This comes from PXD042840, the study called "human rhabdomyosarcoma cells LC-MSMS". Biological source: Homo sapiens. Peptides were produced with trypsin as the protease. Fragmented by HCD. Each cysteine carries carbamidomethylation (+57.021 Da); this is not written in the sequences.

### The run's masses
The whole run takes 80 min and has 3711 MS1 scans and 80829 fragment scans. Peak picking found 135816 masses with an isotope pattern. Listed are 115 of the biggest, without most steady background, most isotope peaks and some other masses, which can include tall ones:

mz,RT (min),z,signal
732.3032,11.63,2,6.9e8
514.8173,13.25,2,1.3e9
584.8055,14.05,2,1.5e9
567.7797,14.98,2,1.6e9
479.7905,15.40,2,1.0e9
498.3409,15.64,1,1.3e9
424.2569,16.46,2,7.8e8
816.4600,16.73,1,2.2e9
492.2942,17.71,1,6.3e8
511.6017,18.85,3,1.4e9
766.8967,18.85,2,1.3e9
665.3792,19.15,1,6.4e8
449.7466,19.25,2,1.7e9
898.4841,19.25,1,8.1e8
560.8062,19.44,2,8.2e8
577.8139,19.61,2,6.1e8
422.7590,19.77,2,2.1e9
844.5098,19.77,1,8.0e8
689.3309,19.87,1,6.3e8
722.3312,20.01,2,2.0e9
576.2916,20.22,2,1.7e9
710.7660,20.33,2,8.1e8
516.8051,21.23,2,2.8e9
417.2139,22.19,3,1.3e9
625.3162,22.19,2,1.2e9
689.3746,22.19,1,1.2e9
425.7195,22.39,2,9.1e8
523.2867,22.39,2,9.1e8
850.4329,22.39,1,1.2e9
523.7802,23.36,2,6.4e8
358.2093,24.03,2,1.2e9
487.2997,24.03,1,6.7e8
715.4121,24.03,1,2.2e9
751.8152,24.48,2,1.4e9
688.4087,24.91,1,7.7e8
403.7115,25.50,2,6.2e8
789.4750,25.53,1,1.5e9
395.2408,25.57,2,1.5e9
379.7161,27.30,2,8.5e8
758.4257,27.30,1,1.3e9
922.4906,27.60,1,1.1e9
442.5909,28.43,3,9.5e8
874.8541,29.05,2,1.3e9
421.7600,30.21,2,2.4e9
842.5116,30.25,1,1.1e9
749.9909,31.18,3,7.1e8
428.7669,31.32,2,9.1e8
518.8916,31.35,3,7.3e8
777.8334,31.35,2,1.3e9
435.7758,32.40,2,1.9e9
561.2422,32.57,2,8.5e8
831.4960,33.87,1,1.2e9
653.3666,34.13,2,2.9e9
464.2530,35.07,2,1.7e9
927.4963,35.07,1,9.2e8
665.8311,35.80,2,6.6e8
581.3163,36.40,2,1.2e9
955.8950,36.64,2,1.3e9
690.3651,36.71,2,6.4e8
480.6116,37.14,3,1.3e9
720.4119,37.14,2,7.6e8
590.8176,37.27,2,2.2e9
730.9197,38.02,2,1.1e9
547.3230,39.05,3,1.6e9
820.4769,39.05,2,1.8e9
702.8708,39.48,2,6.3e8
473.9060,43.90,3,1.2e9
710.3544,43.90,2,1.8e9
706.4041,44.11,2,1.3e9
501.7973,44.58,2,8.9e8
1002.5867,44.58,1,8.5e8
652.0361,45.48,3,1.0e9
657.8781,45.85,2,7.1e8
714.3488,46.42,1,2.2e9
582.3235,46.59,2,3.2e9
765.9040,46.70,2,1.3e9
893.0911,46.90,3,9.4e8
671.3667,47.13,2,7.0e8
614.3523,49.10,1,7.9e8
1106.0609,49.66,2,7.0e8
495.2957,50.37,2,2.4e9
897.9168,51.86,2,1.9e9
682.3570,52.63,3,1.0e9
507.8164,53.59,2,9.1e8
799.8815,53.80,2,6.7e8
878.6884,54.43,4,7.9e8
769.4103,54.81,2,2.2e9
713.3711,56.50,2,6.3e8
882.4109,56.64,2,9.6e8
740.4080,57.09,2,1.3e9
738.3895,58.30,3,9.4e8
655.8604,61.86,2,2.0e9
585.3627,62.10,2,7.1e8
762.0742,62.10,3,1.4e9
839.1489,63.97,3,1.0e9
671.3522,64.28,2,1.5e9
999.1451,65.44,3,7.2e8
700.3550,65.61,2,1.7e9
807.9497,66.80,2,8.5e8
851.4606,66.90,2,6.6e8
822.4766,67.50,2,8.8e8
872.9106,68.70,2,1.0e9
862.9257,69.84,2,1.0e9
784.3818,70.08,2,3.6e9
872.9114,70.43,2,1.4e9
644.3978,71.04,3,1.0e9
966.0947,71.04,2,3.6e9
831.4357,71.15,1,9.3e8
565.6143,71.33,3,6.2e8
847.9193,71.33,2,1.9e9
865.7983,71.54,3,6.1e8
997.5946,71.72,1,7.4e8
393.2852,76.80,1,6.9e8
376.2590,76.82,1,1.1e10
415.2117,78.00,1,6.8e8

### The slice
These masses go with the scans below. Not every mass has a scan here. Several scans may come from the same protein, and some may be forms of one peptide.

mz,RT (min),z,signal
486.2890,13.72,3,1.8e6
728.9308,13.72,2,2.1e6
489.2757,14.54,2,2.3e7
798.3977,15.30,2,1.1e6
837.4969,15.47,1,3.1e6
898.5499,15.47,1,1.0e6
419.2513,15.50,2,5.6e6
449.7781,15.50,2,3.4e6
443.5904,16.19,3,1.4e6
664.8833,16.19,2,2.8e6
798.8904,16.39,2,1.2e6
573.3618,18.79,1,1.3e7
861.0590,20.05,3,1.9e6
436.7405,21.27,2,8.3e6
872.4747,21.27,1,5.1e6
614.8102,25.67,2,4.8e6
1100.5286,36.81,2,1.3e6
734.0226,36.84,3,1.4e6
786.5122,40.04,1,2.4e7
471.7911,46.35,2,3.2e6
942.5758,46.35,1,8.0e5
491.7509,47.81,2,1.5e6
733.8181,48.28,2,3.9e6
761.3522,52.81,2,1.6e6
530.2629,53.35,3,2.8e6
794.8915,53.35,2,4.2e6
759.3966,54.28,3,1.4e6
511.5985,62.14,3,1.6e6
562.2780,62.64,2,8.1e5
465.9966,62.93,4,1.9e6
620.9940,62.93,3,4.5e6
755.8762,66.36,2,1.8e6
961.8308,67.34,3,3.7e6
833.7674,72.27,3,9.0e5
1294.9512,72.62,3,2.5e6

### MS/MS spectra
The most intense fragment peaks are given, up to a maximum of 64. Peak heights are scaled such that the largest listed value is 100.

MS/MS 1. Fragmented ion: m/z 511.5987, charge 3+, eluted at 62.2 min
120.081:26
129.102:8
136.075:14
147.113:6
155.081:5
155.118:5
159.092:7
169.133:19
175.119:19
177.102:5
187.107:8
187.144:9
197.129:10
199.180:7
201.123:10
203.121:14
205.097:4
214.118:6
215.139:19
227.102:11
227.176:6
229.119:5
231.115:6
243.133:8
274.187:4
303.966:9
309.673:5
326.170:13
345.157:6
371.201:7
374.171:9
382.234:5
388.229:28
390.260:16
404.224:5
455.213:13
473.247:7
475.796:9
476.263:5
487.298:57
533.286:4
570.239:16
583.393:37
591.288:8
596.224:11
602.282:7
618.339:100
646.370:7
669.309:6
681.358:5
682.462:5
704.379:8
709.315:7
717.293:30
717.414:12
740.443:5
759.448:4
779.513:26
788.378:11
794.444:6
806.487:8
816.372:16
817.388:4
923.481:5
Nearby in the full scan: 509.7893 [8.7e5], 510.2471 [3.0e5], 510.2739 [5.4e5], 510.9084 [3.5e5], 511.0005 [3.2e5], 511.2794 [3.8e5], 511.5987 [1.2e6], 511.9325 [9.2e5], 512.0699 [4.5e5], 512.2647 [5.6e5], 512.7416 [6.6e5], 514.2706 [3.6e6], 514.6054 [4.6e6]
Peptide candidates:
- FPEVEDVVMVNVR | 99%
From: Eukaryotic translation initiation factor 2 subunit 1 (EIF2S1, P05198)
What each peak is:
618.339  y5
487.298  y4
388.229  y3
120.081  imm F
175.119  y1
816.372  b7
570.239  internal PEVED
455.213  internal PEVE
326.170  internal PEV
717.414  y6
788.378  a7
374.171  b3
371.201  y3-NH3
602.282  b5
345.157  internal MVN
669.309  internal PEVEDV
309.673  y5++
274.187  y2

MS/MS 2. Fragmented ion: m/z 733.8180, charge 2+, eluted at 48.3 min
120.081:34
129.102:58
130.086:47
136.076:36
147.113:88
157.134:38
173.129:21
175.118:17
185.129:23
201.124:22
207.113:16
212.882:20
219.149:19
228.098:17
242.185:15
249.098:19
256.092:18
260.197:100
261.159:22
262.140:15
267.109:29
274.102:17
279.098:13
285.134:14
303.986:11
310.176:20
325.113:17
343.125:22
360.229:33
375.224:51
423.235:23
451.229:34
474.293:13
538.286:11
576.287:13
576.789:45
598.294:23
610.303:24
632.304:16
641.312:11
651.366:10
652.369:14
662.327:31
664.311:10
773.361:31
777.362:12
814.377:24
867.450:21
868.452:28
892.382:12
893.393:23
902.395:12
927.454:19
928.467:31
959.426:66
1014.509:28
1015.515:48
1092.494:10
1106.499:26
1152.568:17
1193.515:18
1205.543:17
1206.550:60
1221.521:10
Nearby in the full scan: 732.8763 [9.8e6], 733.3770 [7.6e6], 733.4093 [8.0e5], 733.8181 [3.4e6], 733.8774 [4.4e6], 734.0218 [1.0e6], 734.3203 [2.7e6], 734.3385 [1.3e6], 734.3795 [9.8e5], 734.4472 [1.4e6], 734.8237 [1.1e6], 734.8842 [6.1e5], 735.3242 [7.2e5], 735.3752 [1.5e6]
Peptide candidates:
- DGTSFGEYGGWYK | 99%
From: Kinesin light chain 1 (KLC1, Q07866)
What each peak is:
147.113  y1
959.426  y8
129.102  y1-H2O
130.086  y1-NH3
136.076  imm Y
120.081  imm F
773.361  y6
1106.499  y9
610.303  y5
343.125  b4-H2O
310.176  y2
1193.515  y10
256.092  b3-H2O
274.102  b3
902.395  y7

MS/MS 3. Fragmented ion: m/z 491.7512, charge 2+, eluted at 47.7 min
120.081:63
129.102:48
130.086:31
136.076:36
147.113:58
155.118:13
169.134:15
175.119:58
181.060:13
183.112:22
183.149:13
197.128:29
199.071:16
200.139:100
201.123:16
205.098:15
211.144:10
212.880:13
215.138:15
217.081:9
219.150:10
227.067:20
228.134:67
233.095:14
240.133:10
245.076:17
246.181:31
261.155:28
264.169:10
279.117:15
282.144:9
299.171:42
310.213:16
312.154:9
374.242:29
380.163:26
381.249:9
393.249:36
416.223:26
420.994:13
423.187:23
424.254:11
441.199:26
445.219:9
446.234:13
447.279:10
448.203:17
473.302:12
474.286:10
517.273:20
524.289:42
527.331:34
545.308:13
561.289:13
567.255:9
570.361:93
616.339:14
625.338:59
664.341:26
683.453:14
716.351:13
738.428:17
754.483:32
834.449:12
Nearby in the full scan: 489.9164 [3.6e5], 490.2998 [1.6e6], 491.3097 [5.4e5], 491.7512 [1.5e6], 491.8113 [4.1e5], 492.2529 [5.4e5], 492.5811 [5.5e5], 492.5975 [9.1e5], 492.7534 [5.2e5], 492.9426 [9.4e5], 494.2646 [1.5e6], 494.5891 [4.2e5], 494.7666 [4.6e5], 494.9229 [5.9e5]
Peptide candidates:
- EDLTMFVK | 99%
From: Prolyl 3-hydroxylase 2 (P3H2, Q8IVL5)
What each peak is:
120.081  imm F
625.338  y5
147.113  y1
129.102  y1-H2O
524.289  y4
393.249  y3
246.181  y2
130.086  y1-NH3
380.163  internal TMF
441.199  b4-H2O
227.067  b2-H2O
245.076  b2
738.428  y6
217.081  a2

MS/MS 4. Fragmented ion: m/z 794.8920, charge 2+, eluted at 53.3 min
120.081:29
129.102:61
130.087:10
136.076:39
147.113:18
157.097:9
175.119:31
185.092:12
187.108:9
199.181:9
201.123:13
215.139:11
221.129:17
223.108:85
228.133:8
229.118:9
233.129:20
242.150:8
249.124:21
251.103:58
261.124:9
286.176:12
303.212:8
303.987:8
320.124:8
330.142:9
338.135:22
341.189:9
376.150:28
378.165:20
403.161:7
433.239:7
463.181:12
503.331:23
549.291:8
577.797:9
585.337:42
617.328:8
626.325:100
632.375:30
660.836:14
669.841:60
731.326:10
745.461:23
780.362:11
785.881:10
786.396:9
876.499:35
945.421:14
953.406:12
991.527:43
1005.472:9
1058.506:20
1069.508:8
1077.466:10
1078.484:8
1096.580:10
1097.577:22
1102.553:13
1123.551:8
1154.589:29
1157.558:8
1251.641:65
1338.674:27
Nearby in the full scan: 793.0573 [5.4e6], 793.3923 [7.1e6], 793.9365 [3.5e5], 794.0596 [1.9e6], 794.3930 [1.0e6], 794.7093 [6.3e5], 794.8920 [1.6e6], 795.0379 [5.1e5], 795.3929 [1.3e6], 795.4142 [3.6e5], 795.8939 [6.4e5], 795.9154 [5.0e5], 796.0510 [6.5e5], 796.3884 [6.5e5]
Peptide candidates:
- SYSPYDMLESIRK | 99%
From: Annexin A2 (ANXA2, P07355) (or a close relative)
What each peak is:
626.325  y10++
223.108  a2
1251.641  y10
129.102  y1-H2O
669.841  y11++
251.103  b2
991.527  y8
136.076  imm Y
876.499  y7
632.375  y5
1154.589  y9
376.150  internal PYD
1338.674  y11
745.461  y6
503.331  y4
338.135  b3
233.129  internal PY-CO
147.113  y1
660.836  y11-H2O++
201.123  internal SI
185.092  internal SP
463.181  internal SPYD
130.087  y1-NH3
785.881  precursor-H2O++
577.797  y9++
261.124  internal PY
157.097  internal SP-CO
320.124  b3-H2O
303.212  y2

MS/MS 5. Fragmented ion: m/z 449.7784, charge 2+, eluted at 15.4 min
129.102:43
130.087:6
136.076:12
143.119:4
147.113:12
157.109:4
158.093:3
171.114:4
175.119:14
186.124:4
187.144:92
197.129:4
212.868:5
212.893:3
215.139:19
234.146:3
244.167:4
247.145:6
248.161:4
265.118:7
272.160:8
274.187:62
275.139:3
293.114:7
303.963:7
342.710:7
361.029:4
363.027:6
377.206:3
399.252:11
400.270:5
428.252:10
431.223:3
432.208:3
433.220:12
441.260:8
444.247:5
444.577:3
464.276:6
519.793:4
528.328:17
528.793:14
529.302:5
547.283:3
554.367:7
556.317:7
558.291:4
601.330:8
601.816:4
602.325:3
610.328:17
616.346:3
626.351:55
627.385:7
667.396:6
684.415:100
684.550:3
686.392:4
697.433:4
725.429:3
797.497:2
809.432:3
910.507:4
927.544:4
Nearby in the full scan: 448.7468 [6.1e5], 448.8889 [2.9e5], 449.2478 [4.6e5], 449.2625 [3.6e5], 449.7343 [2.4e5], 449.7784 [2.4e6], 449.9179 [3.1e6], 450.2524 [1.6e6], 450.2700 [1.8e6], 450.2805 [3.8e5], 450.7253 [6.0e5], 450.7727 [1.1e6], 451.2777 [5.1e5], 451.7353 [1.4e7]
Peptide candidates:
- TLGVQRPK | 99%
From: Myb-binding protein 1A (MYBBP1A, Q9BQG0)
What each peak is:
684.415  y6
187.144  a2
129.102  y1-H2O
215.139  b2
528.328  y4
147.113  y1
399.252  y7++
272.160  b3
441.260  precursor-NH3++
627.385  y5
342.710  y6++
130.087  y1-NH3
667.396  y6-NH3
400.270  y3
171.114  internal LG
143.119  internal LG-CO
244.167  y2
197.129  b2-H2O
797.497  y7

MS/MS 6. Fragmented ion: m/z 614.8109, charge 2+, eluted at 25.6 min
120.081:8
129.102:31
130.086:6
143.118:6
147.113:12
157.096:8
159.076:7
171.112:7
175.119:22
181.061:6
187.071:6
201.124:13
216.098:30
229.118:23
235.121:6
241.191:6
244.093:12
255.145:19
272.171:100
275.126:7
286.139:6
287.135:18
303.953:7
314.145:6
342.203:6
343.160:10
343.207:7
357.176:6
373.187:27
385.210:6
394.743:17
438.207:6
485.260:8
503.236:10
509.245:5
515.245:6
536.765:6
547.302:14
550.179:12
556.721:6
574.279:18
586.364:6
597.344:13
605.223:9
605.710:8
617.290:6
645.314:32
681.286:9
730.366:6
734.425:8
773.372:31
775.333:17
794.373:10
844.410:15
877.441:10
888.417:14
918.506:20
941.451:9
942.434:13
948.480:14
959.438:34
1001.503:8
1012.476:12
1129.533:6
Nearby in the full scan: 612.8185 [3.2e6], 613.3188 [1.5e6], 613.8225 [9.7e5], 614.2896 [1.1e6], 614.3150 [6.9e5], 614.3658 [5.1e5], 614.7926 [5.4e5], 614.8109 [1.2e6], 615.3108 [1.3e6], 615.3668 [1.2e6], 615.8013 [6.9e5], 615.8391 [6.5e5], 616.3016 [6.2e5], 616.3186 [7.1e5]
Peptide candidates:
- VGLN[+0.9840]AQAACAPR | 99%
From: Nestin (NES, P48681)
What each peak is:
272.171  y2
959.438  y9
645.314  y6
129.102  a2
773.372  y7
229.118  internal LN[+0.9840]
175.119  y1
255.145  y2-NH3
574.279  y5
844.410  y8
201.124  internal LN[+0.9840]-CO
503.236  y4
157.096  b2
159.076  internal N[+0.9840]A-CO
171.112  internal GL
343.207  y3
357.176  internal GLN[+0.9840]A
187.071  internal N[+0.9840]A
143.118  internal GL-CO
385.210  b4
286.139  internal GLN[+0.9840]
536.765  y10++
1129.533  y11

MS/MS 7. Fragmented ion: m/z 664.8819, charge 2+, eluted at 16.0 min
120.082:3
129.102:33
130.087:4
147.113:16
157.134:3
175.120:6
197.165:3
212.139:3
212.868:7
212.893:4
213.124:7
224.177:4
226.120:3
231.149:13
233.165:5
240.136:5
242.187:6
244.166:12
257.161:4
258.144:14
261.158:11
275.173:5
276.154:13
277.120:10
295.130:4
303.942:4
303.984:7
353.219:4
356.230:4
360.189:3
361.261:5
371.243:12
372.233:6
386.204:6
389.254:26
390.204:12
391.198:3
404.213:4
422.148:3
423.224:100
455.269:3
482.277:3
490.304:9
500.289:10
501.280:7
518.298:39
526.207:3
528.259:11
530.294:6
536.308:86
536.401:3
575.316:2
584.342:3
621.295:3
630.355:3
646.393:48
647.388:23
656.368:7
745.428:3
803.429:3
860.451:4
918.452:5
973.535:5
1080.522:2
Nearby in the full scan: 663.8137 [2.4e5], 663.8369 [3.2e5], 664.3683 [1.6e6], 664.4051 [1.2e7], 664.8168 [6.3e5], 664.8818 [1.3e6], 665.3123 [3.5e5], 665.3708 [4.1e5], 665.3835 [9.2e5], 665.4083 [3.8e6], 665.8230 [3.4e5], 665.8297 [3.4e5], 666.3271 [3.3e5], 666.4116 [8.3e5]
Peptide candidates:
- KNILDSKPTANK | 90%
From: Coronin-1C (CORO1C, Q9ULV4)
What each peak is:
129.102  y1-H2O
147.113  y1
261.158  y2
656.368  precursor-NH3++
530.294  y5
973.535  y9
356.230  b3
130.087  y1-NH3
860.451  y8
745.428  y7
226.120  b2-NH3
584.342  b5

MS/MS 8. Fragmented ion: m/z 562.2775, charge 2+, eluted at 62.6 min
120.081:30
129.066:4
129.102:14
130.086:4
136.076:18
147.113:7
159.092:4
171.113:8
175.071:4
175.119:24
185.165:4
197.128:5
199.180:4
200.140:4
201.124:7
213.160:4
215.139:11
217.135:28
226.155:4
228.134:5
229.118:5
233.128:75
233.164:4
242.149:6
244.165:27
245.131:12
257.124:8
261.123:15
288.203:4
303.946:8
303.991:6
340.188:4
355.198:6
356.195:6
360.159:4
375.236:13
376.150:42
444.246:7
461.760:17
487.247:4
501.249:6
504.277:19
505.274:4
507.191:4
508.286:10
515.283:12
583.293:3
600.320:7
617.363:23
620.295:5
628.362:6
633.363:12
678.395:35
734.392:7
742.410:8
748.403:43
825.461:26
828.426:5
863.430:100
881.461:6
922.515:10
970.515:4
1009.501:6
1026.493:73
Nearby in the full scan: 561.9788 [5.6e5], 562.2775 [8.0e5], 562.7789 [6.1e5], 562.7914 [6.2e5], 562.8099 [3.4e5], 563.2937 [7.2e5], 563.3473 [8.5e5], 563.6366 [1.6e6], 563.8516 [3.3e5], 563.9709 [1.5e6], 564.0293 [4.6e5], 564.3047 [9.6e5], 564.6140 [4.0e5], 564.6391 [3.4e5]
Peptide candidates:
- PYDMLESIR | 99%
From: Annexin A2 (ANXA2, P07355) (or a close relative)
What each peak is:
863.430  y7
233.128  a2
1026.493  y8
748.403  y6
376.150  b3
217.135  internal ML-CO
175.119  y1
617.363  y5
504.277  y4
136.076  imm Y
261.123  b2
375.236  y3
245.131  internal ML
201.124  internal SI
507.191  b4
360.159  internal DML
487.247  y4-NH3
288.203  y2

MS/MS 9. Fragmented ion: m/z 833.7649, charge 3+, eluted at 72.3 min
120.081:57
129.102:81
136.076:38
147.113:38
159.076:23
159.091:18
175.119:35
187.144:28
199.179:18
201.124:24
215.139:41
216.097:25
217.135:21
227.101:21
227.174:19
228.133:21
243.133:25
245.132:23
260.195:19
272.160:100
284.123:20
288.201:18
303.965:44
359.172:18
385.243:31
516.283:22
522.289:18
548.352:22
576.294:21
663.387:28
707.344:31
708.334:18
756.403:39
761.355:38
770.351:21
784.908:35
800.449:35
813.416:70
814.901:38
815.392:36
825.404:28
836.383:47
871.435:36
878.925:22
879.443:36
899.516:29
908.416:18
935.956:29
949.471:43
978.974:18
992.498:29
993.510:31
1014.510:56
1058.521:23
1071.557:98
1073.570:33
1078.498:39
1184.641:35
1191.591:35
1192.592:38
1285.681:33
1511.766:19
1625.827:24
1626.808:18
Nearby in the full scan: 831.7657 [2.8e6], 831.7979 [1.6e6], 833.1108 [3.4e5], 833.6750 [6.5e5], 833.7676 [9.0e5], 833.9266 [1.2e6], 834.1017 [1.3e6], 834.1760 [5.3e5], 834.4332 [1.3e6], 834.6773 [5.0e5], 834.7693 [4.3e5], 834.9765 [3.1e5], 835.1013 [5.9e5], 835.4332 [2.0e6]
Peptide candidates:
- TGILMLNMGGPETLGDVHDFLLR | 99%
From: Ferrochelatase, mitochondrial (FECH, P22830)
What each peak is:
272.160  b3
1071.557  y9
813.416  y15++
120.081  imm F
756.403  y13++
800.449  y6
175.119  y1
1184.641  y10
784.908  y14++
1285.681  y11
385.243  b4
935.956  y17++
992.498  y18++
899.516  y7
663.387  y5
1625.827  y15
159.076  b2
878.925  y16++
516.283  b5
548.352  y4
284.123  internal GPE
1511.766  y13
288.201  y2
359.172  internal MLN

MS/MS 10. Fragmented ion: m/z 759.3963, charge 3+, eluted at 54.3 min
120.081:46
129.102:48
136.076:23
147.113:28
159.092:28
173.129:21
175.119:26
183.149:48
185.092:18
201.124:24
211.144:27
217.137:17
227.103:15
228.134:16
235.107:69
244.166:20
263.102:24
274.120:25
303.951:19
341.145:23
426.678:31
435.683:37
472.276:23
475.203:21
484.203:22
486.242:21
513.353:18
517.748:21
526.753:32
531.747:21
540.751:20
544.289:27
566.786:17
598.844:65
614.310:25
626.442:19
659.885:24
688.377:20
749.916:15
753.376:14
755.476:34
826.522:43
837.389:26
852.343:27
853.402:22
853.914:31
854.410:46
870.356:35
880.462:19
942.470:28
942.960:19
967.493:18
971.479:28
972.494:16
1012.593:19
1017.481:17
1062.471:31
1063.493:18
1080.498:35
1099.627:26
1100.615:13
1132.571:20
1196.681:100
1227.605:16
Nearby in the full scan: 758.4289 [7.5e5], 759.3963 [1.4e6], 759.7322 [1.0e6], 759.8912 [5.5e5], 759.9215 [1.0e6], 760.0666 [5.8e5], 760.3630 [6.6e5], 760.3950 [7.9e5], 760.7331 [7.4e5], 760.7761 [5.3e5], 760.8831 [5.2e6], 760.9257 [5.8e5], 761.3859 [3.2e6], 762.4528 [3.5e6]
Peptide candidates:
- EGTKDSHDPLPSWAELLRPK | 99%
From: Pre-B-cell leukemia transcription factor-interacting protein 1 (PBXIP1, Q96AQ6)
What each peak is:
1196.681  y10
598.844  y10++
129.102  y1-H2O
826.522  y7
435.683  b8++
870.356  b8
1080.498  b10
755.476  y6
426.678  b8-H2O++
159.092  imm W
147.113  y1
852.343  b8-H2O
1099.627  y9
475.203  b9-H2O++
531.747  b10-H2O++
540.751  b10++
244.166  y2
1012.593  y8
513.353  y4

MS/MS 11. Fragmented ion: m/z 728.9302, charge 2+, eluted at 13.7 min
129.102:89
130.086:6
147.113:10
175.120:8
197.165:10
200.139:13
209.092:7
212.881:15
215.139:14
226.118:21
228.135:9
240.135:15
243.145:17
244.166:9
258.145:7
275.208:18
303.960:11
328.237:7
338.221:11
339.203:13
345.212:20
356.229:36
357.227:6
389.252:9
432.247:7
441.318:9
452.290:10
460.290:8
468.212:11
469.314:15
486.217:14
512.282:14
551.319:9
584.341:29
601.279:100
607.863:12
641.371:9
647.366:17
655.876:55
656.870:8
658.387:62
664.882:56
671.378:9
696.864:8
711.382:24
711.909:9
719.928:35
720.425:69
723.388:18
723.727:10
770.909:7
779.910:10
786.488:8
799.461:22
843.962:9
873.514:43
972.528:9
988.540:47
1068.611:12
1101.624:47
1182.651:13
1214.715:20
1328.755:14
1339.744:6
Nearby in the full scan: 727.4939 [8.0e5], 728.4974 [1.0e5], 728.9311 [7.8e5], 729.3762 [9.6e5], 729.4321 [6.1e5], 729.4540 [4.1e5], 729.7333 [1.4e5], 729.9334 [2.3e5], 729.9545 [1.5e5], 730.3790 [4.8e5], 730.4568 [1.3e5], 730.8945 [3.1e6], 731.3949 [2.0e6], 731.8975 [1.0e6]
Relative to scan 7, the neutral mass is about 128.10 Da heavier. Recurring here: scan 7's b3, b5 and y1. Moved by the same mass: that scan's y2 to 389.252 (y3 here), y5 to 658.387 (y6 here), y7 to 873.514 (y8 here), y8 to 988.540 (y9 here), y9 to 1101.624 (y10 here).
Peptide candidates:
- KNILDSKPTANKK | 99%
From: Coronin-1C (CORO1C, Q9ULV4)
What each peak is:
129.102  y1-H2O
720.425  precursor-NH3++
658.387  y6
664.882  y12++
655.876  b12++
1101.624  y10
988.540  y9
873.514  y8
356.229  b3
719.928  precursor-H2O++
584.341  b5
799.461  b7
226.118  b2-NH3
1214.715  y11
275.208  y2
243.145  b2
647.366  b12-NH3++
469.314  b4
1328.755  y12
512.282  internal PTANK
339.203  b3-NH3
1182.651  b11
200.139  internal NI-CO
607.863  y11++
1068.611  b10
338.221  b3-H2O
147.113  y1
452.290  b4-NH3
228.135  internal NI
551.319  y10++
441.318  a4
389.252  y3
671.378  b6
641.371  y6-NH3
460.290  y4
786.488  y7
328.237  a3
130.086  y1-NH3

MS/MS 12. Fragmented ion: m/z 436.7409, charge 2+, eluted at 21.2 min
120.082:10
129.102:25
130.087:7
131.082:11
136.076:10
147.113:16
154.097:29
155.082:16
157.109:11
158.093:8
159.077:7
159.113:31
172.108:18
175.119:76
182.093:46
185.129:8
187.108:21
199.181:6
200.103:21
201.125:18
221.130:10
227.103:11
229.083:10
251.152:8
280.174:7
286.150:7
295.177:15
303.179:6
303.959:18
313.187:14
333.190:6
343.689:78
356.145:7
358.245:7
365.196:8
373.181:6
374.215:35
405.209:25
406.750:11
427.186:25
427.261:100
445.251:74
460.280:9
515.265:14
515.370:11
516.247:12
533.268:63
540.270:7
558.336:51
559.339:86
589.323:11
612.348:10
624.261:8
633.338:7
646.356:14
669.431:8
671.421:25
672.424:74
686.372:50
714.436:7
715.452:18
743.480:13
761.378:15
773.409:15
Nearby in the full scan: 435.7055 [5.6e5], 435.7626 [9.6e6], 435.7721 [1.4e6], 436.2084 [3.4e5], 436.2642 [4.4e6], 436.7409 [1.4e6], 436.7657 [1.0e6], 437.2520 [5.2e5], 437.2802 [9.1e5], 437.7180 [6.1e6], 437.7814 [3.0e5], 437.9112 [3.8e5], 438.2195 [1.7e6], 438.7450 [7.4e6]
Peptide candidates:
- VSPEEAIK | 99%
From: Eukaryotic translation initiation factor 2 subunit 1 (EIF2S1, P05198)
What each peak is:
343.689  y6++
686.372  y6
159.113  a2
129.102  y1-H2O
187.108  b2
147.113  y1
773.409  y7
589.323  y5
460.280  y4
130.087  y1-NH3
Probably co-isolated: QAILAAQR (2+, m/z 435.76): y1 175.119, b2 200.103, y2 303.179, b3 313.187, y3 374.215, y4 445.251, y5 558.336, y6 671.421

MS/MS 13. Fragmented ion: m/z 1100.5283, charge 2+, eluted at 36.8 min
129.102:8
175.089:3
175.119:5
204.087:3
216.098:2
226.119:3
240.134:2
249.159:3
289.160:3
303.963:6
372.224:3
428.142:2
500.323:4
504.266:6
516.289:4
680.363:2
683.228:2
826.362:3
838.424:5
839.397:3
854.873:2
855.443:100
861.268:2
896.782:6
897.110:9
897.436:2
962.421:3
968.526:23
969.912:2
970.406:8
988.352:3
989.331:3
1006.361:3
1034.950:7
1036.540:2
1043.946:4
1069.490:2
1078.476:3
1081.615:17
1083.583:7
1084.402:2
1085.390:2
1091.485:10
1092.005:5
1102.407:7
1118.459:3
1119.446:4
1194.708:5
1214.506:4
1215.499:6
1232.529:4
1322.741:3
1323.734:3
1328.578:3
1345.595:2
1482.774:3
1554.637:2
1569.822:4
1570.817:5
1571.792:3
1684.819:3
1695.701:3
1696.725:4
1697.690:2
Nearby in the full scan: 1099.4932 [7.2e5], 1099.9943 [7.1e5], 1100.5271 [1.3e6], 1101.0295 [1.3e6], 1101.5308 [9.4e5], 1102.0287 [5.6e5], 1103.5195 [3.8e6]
Peptide candidates:
- NTNDAN[+0.9840]SCQIIIPQNQVNR | 85%
- NTN[+0.9840]DANSCQIIIPQNQVNR | 15%
Same sequence; the site is what is uncertain.
From: Rab GDP dissociation inhibitor beta (GDI2, P50395) (or a close relative)
What each peak is, taking the likeliest candidate:
855.443  y7
968.526  y8
1081.615  y9
1102.407  b10-NH3
1215.499  b11-NH3
838.424  y7-NH3
1570.817  y13 isotope
1194.708  y10
1092.005  precursor-NH3++
175.119  y1
1569.822  y13
1232.529  b11
1119.446  b10
516.289  y4
1214.506  b11-H2O
1482.774  y12
1006.361  b9
989.331  b9-NH3
289.160  y2
988.352  b9-H2O
1323.734  y11 isotope
1322.741  y11
226.119  internal PQ
1328.578  b12-NH3
1684.819  y14
216.098  b2
861.268  b8-NH3
1345.595  b12
428.142  b4-NH3

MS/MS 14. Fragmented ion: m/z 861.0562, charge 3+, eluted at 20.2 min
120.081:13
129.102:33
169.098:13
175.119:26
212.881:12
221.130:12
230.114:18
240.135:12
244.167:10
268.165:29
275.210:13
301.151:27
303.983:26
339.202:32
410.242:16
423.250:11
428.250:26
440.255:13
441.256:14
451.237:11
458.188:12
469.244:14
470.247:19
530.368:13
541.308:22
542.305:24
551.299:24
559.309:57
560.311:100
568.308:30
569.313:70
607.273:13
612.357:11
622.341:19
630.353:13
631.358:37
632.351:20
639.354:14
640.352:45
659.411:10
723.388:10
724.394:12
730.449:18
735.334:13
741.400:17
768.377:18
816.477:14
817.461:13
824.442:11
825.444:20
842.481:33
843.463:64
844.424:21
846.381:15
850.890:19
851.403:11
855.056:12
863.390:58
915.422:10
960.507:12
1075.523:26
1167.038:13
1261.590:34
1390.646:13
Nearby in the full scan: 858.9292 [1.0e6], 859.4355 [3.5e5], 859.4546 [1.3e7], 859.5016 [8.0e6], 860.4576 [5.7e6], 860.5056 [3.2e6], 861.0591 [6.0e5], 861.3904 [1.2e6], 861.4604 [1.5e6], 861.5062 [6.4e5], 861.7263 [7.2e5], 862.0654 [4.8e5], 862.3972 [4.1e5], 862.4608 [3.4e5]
Peptide candidates:
- FTDKDQQPSGSEGEDDDAEAALKK | 99%
From: THUMP domain-containing protein 1 (THUMPD1, Q9NXG2)
What each peak is:
863.390  b7
1261.590  y12
129.102  y1-H2O
1075.523  y10
850.890  y17-H2O++
730.449  y7
607.273  b5
530.368  y5
1390.646  y13
1167.038  y22++
120.081  imm F
735.334  b6
275.210  y2
960.507  y9
458.188  internal PSGSE
855.056  precursor-H2O+++
221.130  a2
659.411  y6
915.422  y18-NH3++

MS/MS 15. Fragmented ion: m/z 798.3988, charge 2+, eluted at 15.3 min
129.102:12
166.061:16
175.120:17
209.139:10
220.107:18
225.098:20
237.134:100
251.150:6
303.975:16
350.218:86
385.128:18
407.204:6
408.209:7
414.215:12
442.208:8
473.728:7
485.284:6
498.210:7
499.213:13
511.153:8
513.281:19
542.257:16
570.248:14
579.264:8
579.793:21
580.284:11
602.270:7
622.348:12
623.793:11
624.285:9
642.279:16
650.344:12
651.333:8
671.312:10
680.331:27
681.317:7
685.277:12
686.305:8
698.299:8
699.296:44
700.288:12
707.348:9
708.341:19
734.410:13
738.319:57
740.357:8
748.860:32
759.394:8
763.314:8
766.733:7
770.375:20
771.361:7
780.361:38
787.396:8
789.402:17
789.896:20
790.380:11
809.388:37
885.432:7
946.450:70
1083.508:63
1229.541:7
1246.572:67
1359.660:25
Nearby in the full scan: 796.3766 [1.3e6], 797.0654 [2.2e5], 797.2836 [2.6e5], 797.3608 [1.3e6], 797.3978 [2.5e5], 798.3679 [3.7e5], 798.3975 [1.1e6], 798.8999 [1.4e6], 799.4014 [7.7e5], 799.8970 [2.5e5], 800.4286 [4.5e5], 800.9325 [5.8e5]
Peptide candidates:
- VHIYHHTGNNTFR | 99%
From: Protein enabled homolog (ENAH, Q8N8S7)
What each peak is:
237.134  b2
350.218  b3
946.450  y8
1246.572  y10
1083.508  y9
809.388  y7
748.860  y12++
680.331  y11++
1359.660  y11
708.341  y6
513.281  b4
175.120  y1
542.257  y9++
650.344  b5
414.215  internal HIY
622.348  a5
623.793  y10++
209.139  a2
787.396  b6
473.728  y8++
1229.541  y10-NH3
251.150  internal HI
485.284  a4

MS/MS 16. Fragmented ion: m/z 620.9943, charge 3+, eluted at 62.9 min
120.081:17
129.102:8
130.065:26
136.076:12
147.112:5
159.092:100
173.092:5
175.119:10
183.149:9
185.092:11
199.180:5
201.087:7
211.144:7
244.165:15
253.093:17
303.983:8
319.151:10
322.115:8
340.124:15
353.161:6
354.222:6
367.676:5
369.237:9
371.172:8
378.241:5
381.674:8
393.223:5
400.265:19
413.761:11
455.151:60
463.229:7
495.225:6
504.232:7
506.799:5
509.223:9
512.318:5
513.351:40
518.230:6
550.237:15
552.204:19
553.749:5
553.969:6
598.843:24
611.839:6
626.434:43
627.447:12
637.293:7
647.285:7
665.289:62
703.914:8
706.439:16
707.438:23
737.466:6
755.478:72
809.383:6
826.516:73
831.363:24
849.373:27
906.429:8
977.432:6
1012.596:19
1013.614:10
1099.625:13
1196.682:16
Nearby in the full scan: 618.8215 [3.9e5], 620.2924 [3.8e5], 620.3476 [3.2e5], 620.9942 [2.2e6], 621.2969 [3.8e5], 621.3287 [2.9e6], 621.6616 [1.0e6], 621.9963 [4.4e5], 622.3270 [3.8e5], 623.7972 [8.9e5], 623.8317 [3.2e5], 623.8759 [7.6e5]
Relative to scan 10, this peptide measures about 415.21 Da lighter. The peaks in common include scan 10's y2, y4, y6, y7, y8, y9, y10 and y10++. Shifted by that mass: scan 10's b8 to 455.151 (b4 here), b10 to 665.289 (b6 here).
Peptide candidates:
- DSHDPLPSWAELLRPK | 99%
From: Pre-B-cell leukemia transcription factor-interacting protein 1 (PBXIP1, Q96AQ6)
What each peak is:
159.092  imm W
826.516  y7
755.478  y6
665.289  b6
455.151  b4
626.434  y5
513.351  y4
849.373  b8
831.363  b8-H2O
598.843  y10++
1012.596  y8
400.265  y3
552.204  b5
253.093  internal HD
1196.682  y10
340.124  b3
244.165  y2
1099.625  y9
413.761  y7++
185.092  internal PS
183.149  internal PL-CO
369.237  y6-H2O++
509.223  b9-H2O++
371.172  internal PSW
703.914  y12++
381.674  b7++
129.102  y1-H2O
322.115  b3-H2O
637.293  a6
211.144  internal PL
647.285  b6-H2O
201.087  internal AE
463.229  internal HDPL
518.230  b9++
353.161  internal PSW-H2O
737.466  y6-H2O
147.112  y1
553.749  b10++
512.318  internal ELLR
506.799  y8++
378.241  y6++
173.092  internal AE-CO

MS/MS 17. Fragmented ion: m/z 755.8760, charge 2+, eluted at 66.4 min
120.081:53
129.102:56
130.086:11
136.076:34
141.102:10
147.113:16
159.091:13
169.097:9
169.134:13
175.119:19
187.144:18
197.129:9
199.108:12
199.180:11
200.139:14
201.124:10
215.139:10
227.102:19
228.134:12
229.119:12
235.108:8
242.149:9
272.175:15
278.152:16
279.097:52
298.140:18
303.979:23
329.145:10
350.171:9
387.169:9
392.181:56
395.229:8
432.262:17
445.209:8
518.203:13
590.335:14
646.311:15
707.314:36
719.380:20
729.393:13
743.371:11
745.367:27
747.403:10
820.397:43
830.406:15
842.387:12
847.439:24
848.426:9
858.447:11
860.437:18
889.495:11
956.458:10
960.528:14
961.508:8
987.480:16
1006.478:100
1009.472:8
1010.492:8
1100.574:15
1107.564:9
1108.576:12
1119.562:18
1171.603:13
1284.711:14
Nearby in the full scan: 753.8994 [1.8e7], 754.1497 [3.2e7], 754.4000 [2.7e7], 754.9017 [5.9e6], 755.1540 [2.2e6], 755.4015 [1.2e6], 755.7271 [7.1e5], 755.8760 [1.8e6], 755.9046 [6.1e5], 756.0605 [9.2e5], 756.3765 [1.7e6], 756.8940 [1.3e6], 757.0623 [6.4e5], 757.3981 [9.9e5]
Peptide candidates:
- YDLIWICDSGIR | 99%
From: Ceramide glucosyltransferase (UGCG, Q16739)
What each peak is:
1006.478  y8
392.181  b3
279.097  b2
820.397  y7
707.314  y6
136.076  imm Y
175.119  y1
1119.562  y9
159.091  imm W

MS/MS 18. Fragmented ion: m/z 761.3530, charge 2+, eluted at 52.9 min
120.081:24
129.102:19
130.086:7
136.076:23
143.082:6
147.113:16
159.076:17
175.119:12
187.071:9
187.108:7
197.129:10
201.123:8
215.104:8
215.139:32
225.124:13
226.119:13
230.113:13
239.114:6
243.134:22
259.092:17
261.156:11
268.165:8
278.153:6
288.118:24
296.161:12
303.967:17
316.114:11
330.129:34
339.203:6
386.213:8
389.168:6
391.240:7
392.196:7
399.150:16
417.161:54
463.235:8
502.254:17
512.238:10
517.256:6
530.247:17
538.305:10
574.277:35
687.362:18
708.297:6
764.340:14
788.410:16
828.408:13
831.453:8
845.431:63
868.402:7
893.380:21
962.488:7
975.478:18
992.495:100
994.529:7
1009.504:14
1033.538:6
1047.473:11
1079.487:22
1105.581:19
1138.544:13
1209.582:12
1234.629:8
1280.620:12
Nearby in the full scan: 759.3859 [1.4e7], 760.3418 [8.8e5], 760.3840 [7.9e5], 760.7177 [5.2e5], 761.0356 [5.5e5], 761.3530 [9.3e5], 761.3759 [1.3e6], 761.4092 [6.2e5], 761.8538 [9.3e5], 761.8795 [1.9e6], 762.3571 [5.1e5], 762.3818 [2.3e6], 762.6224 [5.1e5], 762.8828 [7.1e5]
Peptide candidates:
- VDDLSVEWDAMGGK | 99%
From: Fibronectin type III and SPRY domain-containing protein 1 (FSD1, Q9BTV5)
What each peak is:
330.129  b3
1079.487  y10
893.380  y8
129.102  y1-H2O
530.247  b5
502.254  a5
147.113  y1
764.340  y7
261.156  y3
512.238  b5-H2O
463.235  y5
215.104  b2
187.108  a2
130.086  y1-NH3
392.196  y4
Probably co-isolated: ELAAEDEQVFLMK (2+, m/z 761.88): b2 243.134, y2 278.153, y3 391.240, y4 538.305, y8 1009.504, y9 1138.544, y10 1209.582, y11 1280.620

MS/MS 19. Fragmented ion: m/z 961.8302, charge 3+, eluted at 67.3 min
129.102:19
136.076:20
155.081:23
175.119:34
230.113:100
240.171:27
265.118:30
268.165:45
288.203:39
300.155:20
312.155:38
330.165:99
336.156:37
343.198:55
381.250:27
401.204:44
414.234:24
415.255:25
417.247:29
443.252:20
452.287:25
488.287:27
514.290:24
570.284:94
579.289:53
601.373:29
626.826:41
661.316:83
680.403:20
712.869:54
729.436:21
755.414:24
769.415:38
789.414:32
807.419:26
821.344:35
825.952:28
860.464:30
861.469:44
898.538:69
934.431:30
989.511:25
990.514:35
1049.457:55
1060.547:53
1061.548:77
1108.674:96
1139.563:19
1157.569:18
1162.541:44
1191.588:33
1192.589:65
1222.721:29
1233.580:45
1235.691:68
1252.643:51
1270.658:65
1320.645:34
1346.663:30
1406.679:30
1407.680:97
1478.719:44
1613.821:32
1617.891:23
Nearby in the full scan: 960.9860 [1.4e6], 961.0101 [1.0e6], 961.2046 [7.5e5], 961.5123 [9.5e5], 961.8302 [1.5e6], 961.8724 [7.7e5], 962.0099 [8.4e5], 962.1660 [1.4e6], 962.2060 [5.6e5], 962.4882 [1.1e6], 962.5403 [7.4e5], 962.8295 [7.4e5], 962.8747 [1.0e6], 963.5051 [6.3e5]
Peptide candidates:
- [-17.0265]-QVASHVGLHSASIPGILALDLCPSDTNK | 90%
From: Pre-mRNA-processing factor 19 (PRPF19, Q9UMS4)
What each peak is:
230.113  y4-H2O++
570.284  b12-H2O++
661.316  y6
1270.658  b13
1049.457  y9
712.869  b15++
579.289  b12++
1252.643  b13-H2O
268.165  internal IPG
1233.580  y11
861.469  b18++
1162.541  y10
626.826  b13-H2O++
769.415  b16++
821.344  y7
1613.821  y15
265.118  b3-NH3
1346.663  y12
934.431  y8
825.952  b17++
381.250  internal IPGI
807.419  y15++
452.287  internal PGILA
155.081  internal PG
300.155  internal ALD
1139.563  b12-H2O
129.102  y1-H2O
1157.569  b12

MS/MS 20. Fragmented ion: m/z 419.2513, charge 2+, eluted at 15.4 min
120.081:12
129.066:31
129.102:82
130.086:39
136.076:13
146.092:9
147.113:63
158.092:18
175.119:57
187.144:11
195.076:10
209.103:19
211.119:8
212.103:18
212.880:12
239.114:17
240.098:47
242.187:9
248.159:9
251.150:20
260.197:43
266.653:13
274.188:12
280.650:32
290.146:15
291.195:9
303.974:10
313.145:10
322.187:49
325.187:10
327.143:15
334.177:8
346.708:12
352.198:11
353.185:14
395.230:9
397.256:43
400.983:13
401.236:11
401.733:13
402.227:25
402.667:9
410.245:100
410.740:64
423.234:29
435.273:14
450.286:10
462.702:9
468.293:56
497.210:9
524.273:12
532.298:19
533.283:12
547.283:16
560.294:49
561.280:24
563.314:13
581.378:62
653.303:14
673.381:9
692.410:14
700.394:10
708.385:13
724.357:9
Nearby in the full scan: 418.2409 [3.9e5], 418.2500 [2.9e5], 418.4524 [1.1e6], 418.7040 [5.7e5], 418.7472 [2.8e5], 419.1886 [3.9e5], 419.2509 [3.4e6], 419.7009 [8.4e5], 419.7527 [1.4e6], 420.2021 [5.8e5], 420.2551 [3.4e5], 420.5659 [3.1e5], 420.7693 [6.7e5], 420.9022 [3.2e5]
Peptide candidates:
- QQLAHLK | 99%
From: Nestin (NES, P48681)
What each peak is:
410.245  precursor-H2O++
129.102  y1-H2O
410.740  precursor-NH3++
147.113  y1
581.378  y5
468.293  y4
560.294  b5-H2O
322.187  internal LAH
240.098  b2-NH3
260.197  y2
397.256  y3
130.086  y1-NH3
280.650  b5-H2O++
423.234  b4-H2O
561.280  b5-NH3
251.150  internal HL
209.103  internal AH
239.114  b2-H2O
353.185  b3-NH3
692.410  y6-NH3
435.273  internal LAHL
346.708  y6-NH3++
352.198  b3-H2O
673.381  b6-H2O
291.195  y5++
242.187  y2-H2O

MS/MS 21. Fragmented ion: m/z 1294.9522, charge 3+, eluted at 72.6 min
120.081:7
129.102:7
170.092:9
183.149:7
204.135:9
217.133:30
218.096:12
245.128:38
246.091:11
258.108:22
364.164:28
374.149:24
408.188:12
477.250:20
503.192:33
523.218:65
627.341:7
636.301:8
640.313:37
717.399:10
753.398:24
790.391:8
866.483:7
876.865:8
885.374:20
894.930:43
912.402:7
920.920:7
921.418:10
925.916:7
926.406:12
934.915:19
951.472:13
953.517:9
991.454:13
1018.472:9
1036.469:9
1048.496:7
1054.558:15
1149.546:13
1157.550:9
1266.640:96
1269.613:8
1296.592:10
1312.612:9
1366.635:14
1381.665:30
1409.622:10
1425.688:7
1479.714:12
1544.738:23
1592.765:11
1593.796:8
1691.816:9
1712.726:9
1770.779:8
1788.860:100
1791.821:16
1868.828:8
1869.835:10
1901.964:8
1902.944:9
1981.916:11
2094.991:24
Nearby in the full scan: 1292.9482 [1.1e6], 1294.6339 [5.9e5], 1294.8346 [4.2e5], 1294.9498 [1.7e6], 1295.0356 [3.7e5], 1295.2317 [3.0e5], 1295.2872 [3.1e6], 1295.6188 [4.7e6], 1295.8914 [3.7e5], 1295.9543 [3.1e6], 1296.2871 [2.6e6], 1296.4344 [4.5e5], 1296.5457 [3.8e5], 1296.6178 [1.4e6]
Peptide candidates:
- NMQEPIALHEMDTSN[+0.9840]GVLLPFYDPDTSIIYLCGK | 90%
From: Coronin-1C (CORO1C, Q9ULV4)
What each peak is:
1788.860  y15
1266.640  y11
523.218  internal PFYD
894.930  y15++
245.128  internal PF
640.313  y5
503.192  b4
217.133  internal PF-CO
1381.665  y12
364.164  y3
374.149  b3
2094.991  b19
753.398  y6
1544.738  y13
258.108  internal QE
477.250  y4
885.374  b16++
934.915  b17++
1054.558  y9
951.472  y16++
991.454  b18++
926.406  b17-NH3++
218.096  a2
246.091  b2
1981.916  b18
1409.622  b12
1869.835  b17 isotope
204.135  y2
953.517  y8
1691.816  y14
1712.726  b15
1868.828  b17
876.865  b16-NH3++
866.483  y7
129.102  y1-H2O
925.916  b17-H2O++
120.081  imm F

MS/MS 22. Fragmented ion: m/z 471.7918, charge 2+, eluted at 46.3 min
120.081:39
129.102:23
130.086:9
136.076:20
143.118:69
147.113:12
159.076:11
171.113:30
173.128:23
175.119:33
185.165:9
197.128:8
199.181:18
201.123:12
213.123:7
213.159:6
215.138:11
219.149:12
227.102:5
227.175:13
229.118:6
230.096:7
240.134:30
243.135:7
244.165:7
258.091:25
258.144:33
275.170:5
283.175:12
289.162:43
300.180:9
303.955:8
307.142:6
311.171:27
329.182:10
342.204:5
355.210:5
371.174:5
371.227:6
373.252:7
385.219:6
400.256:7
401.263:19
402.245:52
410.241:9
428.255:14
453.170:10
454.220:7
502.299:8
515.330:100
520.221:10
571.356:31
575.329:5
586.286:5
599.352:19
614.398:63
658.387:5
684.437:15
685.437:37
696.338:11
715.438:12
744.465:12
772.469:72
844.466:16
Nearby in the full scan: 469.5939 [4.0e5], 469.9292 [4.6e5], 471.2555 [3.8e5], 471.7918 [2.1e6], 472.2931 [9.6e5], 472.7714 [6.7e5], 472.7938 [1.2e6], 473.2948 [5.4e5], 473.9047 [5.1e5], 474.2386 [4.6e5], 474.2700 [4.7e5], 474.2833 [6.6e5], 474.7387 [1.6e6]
Peptide candidates:
- VATGLVLNR | 90%
- VATGVLLNR | 5%
The peaks leave doubt about the order of one residue pair.
From: Serine hydrolase-like protein 2 (SERHL2, Q9H4I8)
What each peak is, taking the likeliest candidate:
772.469  y7
143.118  a2
614.398  y5
402.245  y3
289.162  y2
175.119  y1
171.113  b2
311.171  b4-H2O
329.182  b4
244.165  a3
371.227  internal TGLV
385.219  y3-NH3

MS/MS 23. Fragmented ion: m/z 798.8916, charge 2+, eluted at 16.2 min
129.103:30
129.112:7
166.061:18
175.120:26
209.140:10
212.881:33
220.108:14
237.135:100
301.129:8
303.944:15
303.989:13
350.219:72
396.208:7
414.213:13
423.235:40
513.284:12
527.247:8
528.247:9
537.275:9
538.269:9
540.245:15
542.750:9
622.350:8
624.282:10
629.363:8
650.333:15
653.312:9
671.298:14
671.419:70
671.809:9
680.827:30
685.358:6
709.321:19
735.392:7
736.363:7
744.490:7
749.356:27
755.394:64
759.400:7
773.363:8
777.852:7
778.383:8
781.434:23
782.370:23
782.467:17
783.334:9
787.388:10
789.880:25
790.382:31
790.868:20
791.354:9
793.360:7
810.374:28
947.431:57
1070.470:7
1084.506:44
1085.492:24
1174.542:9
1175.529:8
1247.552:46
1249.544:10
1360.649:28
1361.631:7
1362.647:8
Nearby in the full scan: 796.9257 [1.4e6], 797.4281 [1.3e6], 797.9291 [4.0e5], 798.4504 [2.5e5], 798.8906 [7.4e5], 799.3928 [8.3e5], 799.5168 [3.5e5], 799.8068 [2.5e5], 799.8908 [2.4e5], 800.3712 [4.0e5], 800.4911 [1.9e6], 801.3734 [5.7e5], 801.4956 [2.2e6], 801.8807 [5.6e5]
Against scan 15, the neutral mass is about 0.99 Da heavier. The peaks in common include that scan's b2, b3, b4, b5, b6 and y1. Moved by the same mass, divided by the ion's charge: that scan's y6 to 709.321, y7 to 810.374, y8 to 947.431, y9 to 1084.506, y9++ to 542.750.
Peptide candidates:
- VHIYHHTGNN[+0.9840]TFR | 90%
- VHIYHHTGN[+0.9840]NTFR | 5%
Same sequence; the site is what is uncertain.
From: Protein enabled homolog (ENAH, Q8N8S7)
What each peak is, taking the likeliest candidate:
237.135  b2
350.219  b3
947.431  y8
1247.552  y10
1084.506  y9
423.235  y3
790.382  precursor-NH3++
680.827  y11++
810.374  y7
1360.649  y11
749.356  y12++
175.120  y1
789.880  precursor-H2O++
709.321  y6
650.333  b5
414.213  internal HIY
513.284  b4
787.388  b6
209.140  a2
624.282  y10++
542.750  y9++
1174.542  b10
671.809  y11-H2O++
538.269  y4
622.350  a5
301.129  internal YH
129.112  imm R
793.360  y7-NH3

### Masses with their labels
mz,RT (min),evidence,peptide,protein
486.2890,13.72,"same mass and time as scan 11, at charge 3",KNILDSKPTANKK,CORO1C
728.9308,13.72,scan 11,KNILDSKPTANKK,CORO1C
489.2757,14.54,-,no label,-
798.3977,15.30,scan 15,VHIYHHTGNNTFR,ENAH
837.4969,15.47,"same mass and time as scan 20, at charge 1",QQLAHLK,NES
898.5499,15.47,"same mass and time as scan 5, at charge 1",TLGVQRPK,MYBBP1A
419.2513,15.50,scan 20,QQLAHLK,NES
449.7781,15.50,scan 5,TLGVQRPK,MYBBP1A
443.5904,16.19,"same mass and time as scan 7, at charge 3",KNILDSKPTANK,CORO1C
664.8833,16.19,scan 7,KNILDSKPTANK,CORO1C
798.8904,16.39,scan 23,VHIYHHTGNN[+0.9840]TFR (site uncertain),ENAH
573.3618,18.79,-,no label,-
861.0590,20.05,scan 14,FTDKDQQPSGSEGEDDDAEAALKK,THUMPD1
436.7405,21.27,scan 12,VSPEEAIK,EIF2S1
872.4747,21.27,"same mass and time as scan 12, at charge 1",VSPEEAIK,EIF2S1
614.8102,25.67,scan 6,VGLN[+0.9840]AQAACAPR,NES
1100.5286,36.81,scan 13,NTNDAN[+0.9840]SCQIIIPQNQVNR (site uncertain),GDI2 (or a close relative)
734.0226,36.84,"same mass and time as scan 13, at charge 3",NTNDAN[+0.9840]SCQIIIPQNQVNR (site uncertain),GDI2 (or a close relative)
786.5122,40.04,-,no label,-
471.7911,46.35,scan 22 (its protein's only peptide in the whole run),VATGLVLNR,SERHL2 (rests on one peptide)
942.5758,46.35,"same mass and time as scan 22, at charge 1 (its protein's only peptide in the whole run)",VATGLVLNR,SERHL2 (rests on one peptide)
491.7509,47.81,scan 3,EDLTMFVK,P3H2
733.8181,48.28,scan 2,DGTSFGEYGGWYK,KLC1
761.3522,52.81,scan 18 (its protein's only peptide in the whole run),VDDLSVEWDAMGGK,FSD1 (rests on one peptide)
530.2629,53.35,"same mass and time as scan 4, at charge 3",SYSPYDMLESIRK,ANXA2 (or a close relative)
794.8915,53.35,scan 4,SYSPYDMLESIRK,ANXA2 (or a close relative)
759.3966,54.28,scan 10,EGTKDSHDPLPSWAELLRPK,PBXIP1
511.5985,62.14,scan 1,FPEVEDVVMVNVR,EIF2S1
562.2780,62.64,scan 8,PYDMLESIR,ANXA2 (or a close relative)
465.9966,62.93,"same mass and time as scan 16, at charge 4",DSHDPLPSWAELLRPK,PBXIP1
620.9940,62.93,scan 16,DSHDPLPSWAELLRPK,PBXIP1
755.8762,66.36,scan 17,YDLIWICDSGIR,UGCG
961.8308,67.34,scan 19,[-17.0265]-QVASHVGLHSASIPGILALDLCPSDTNK,PRPF19
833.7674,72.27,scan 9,TGILMLNMGGPETLGDVHDFLLR,FECH
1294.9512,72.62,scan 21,NMQEPIALHEMDTSN[+0.9840]GVLLPFYDPDTSIIYLCGK,CORO1C

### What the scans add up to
- Scans 1 and 12: 2 peptides of Eukaryotic translation initiation factor 2 subunit 1 (EIF2S1, P05198). These scans cover residues 13-25 and 90-97 of its 315 residues.
- Scans 4 and 8: 2 peptides of Annexin A2 (ANXA2, P07355). These scans cover residues 234-246 of its 339 residues. Each could also come from a close relative.
- Scans 6 and 20: 2 peptides of Nestin (NES, P48681). These scans cover residues 149-160 and 286-292 of its 1621 residues.
- Scans 7, 11 and 21: 3 peptides of Coronin-1C (CORO1C, Q9ULV4). These scans cover residues 252-285 and 407-419 of its 474 residues.
- Scans 10 and 16: 2 peptides of Pre-B-cell leukemia transcription factor-interacting protein 1 (PBXIP1, Q96AQ6). These scans cover residues 562-581 of its 731 residues.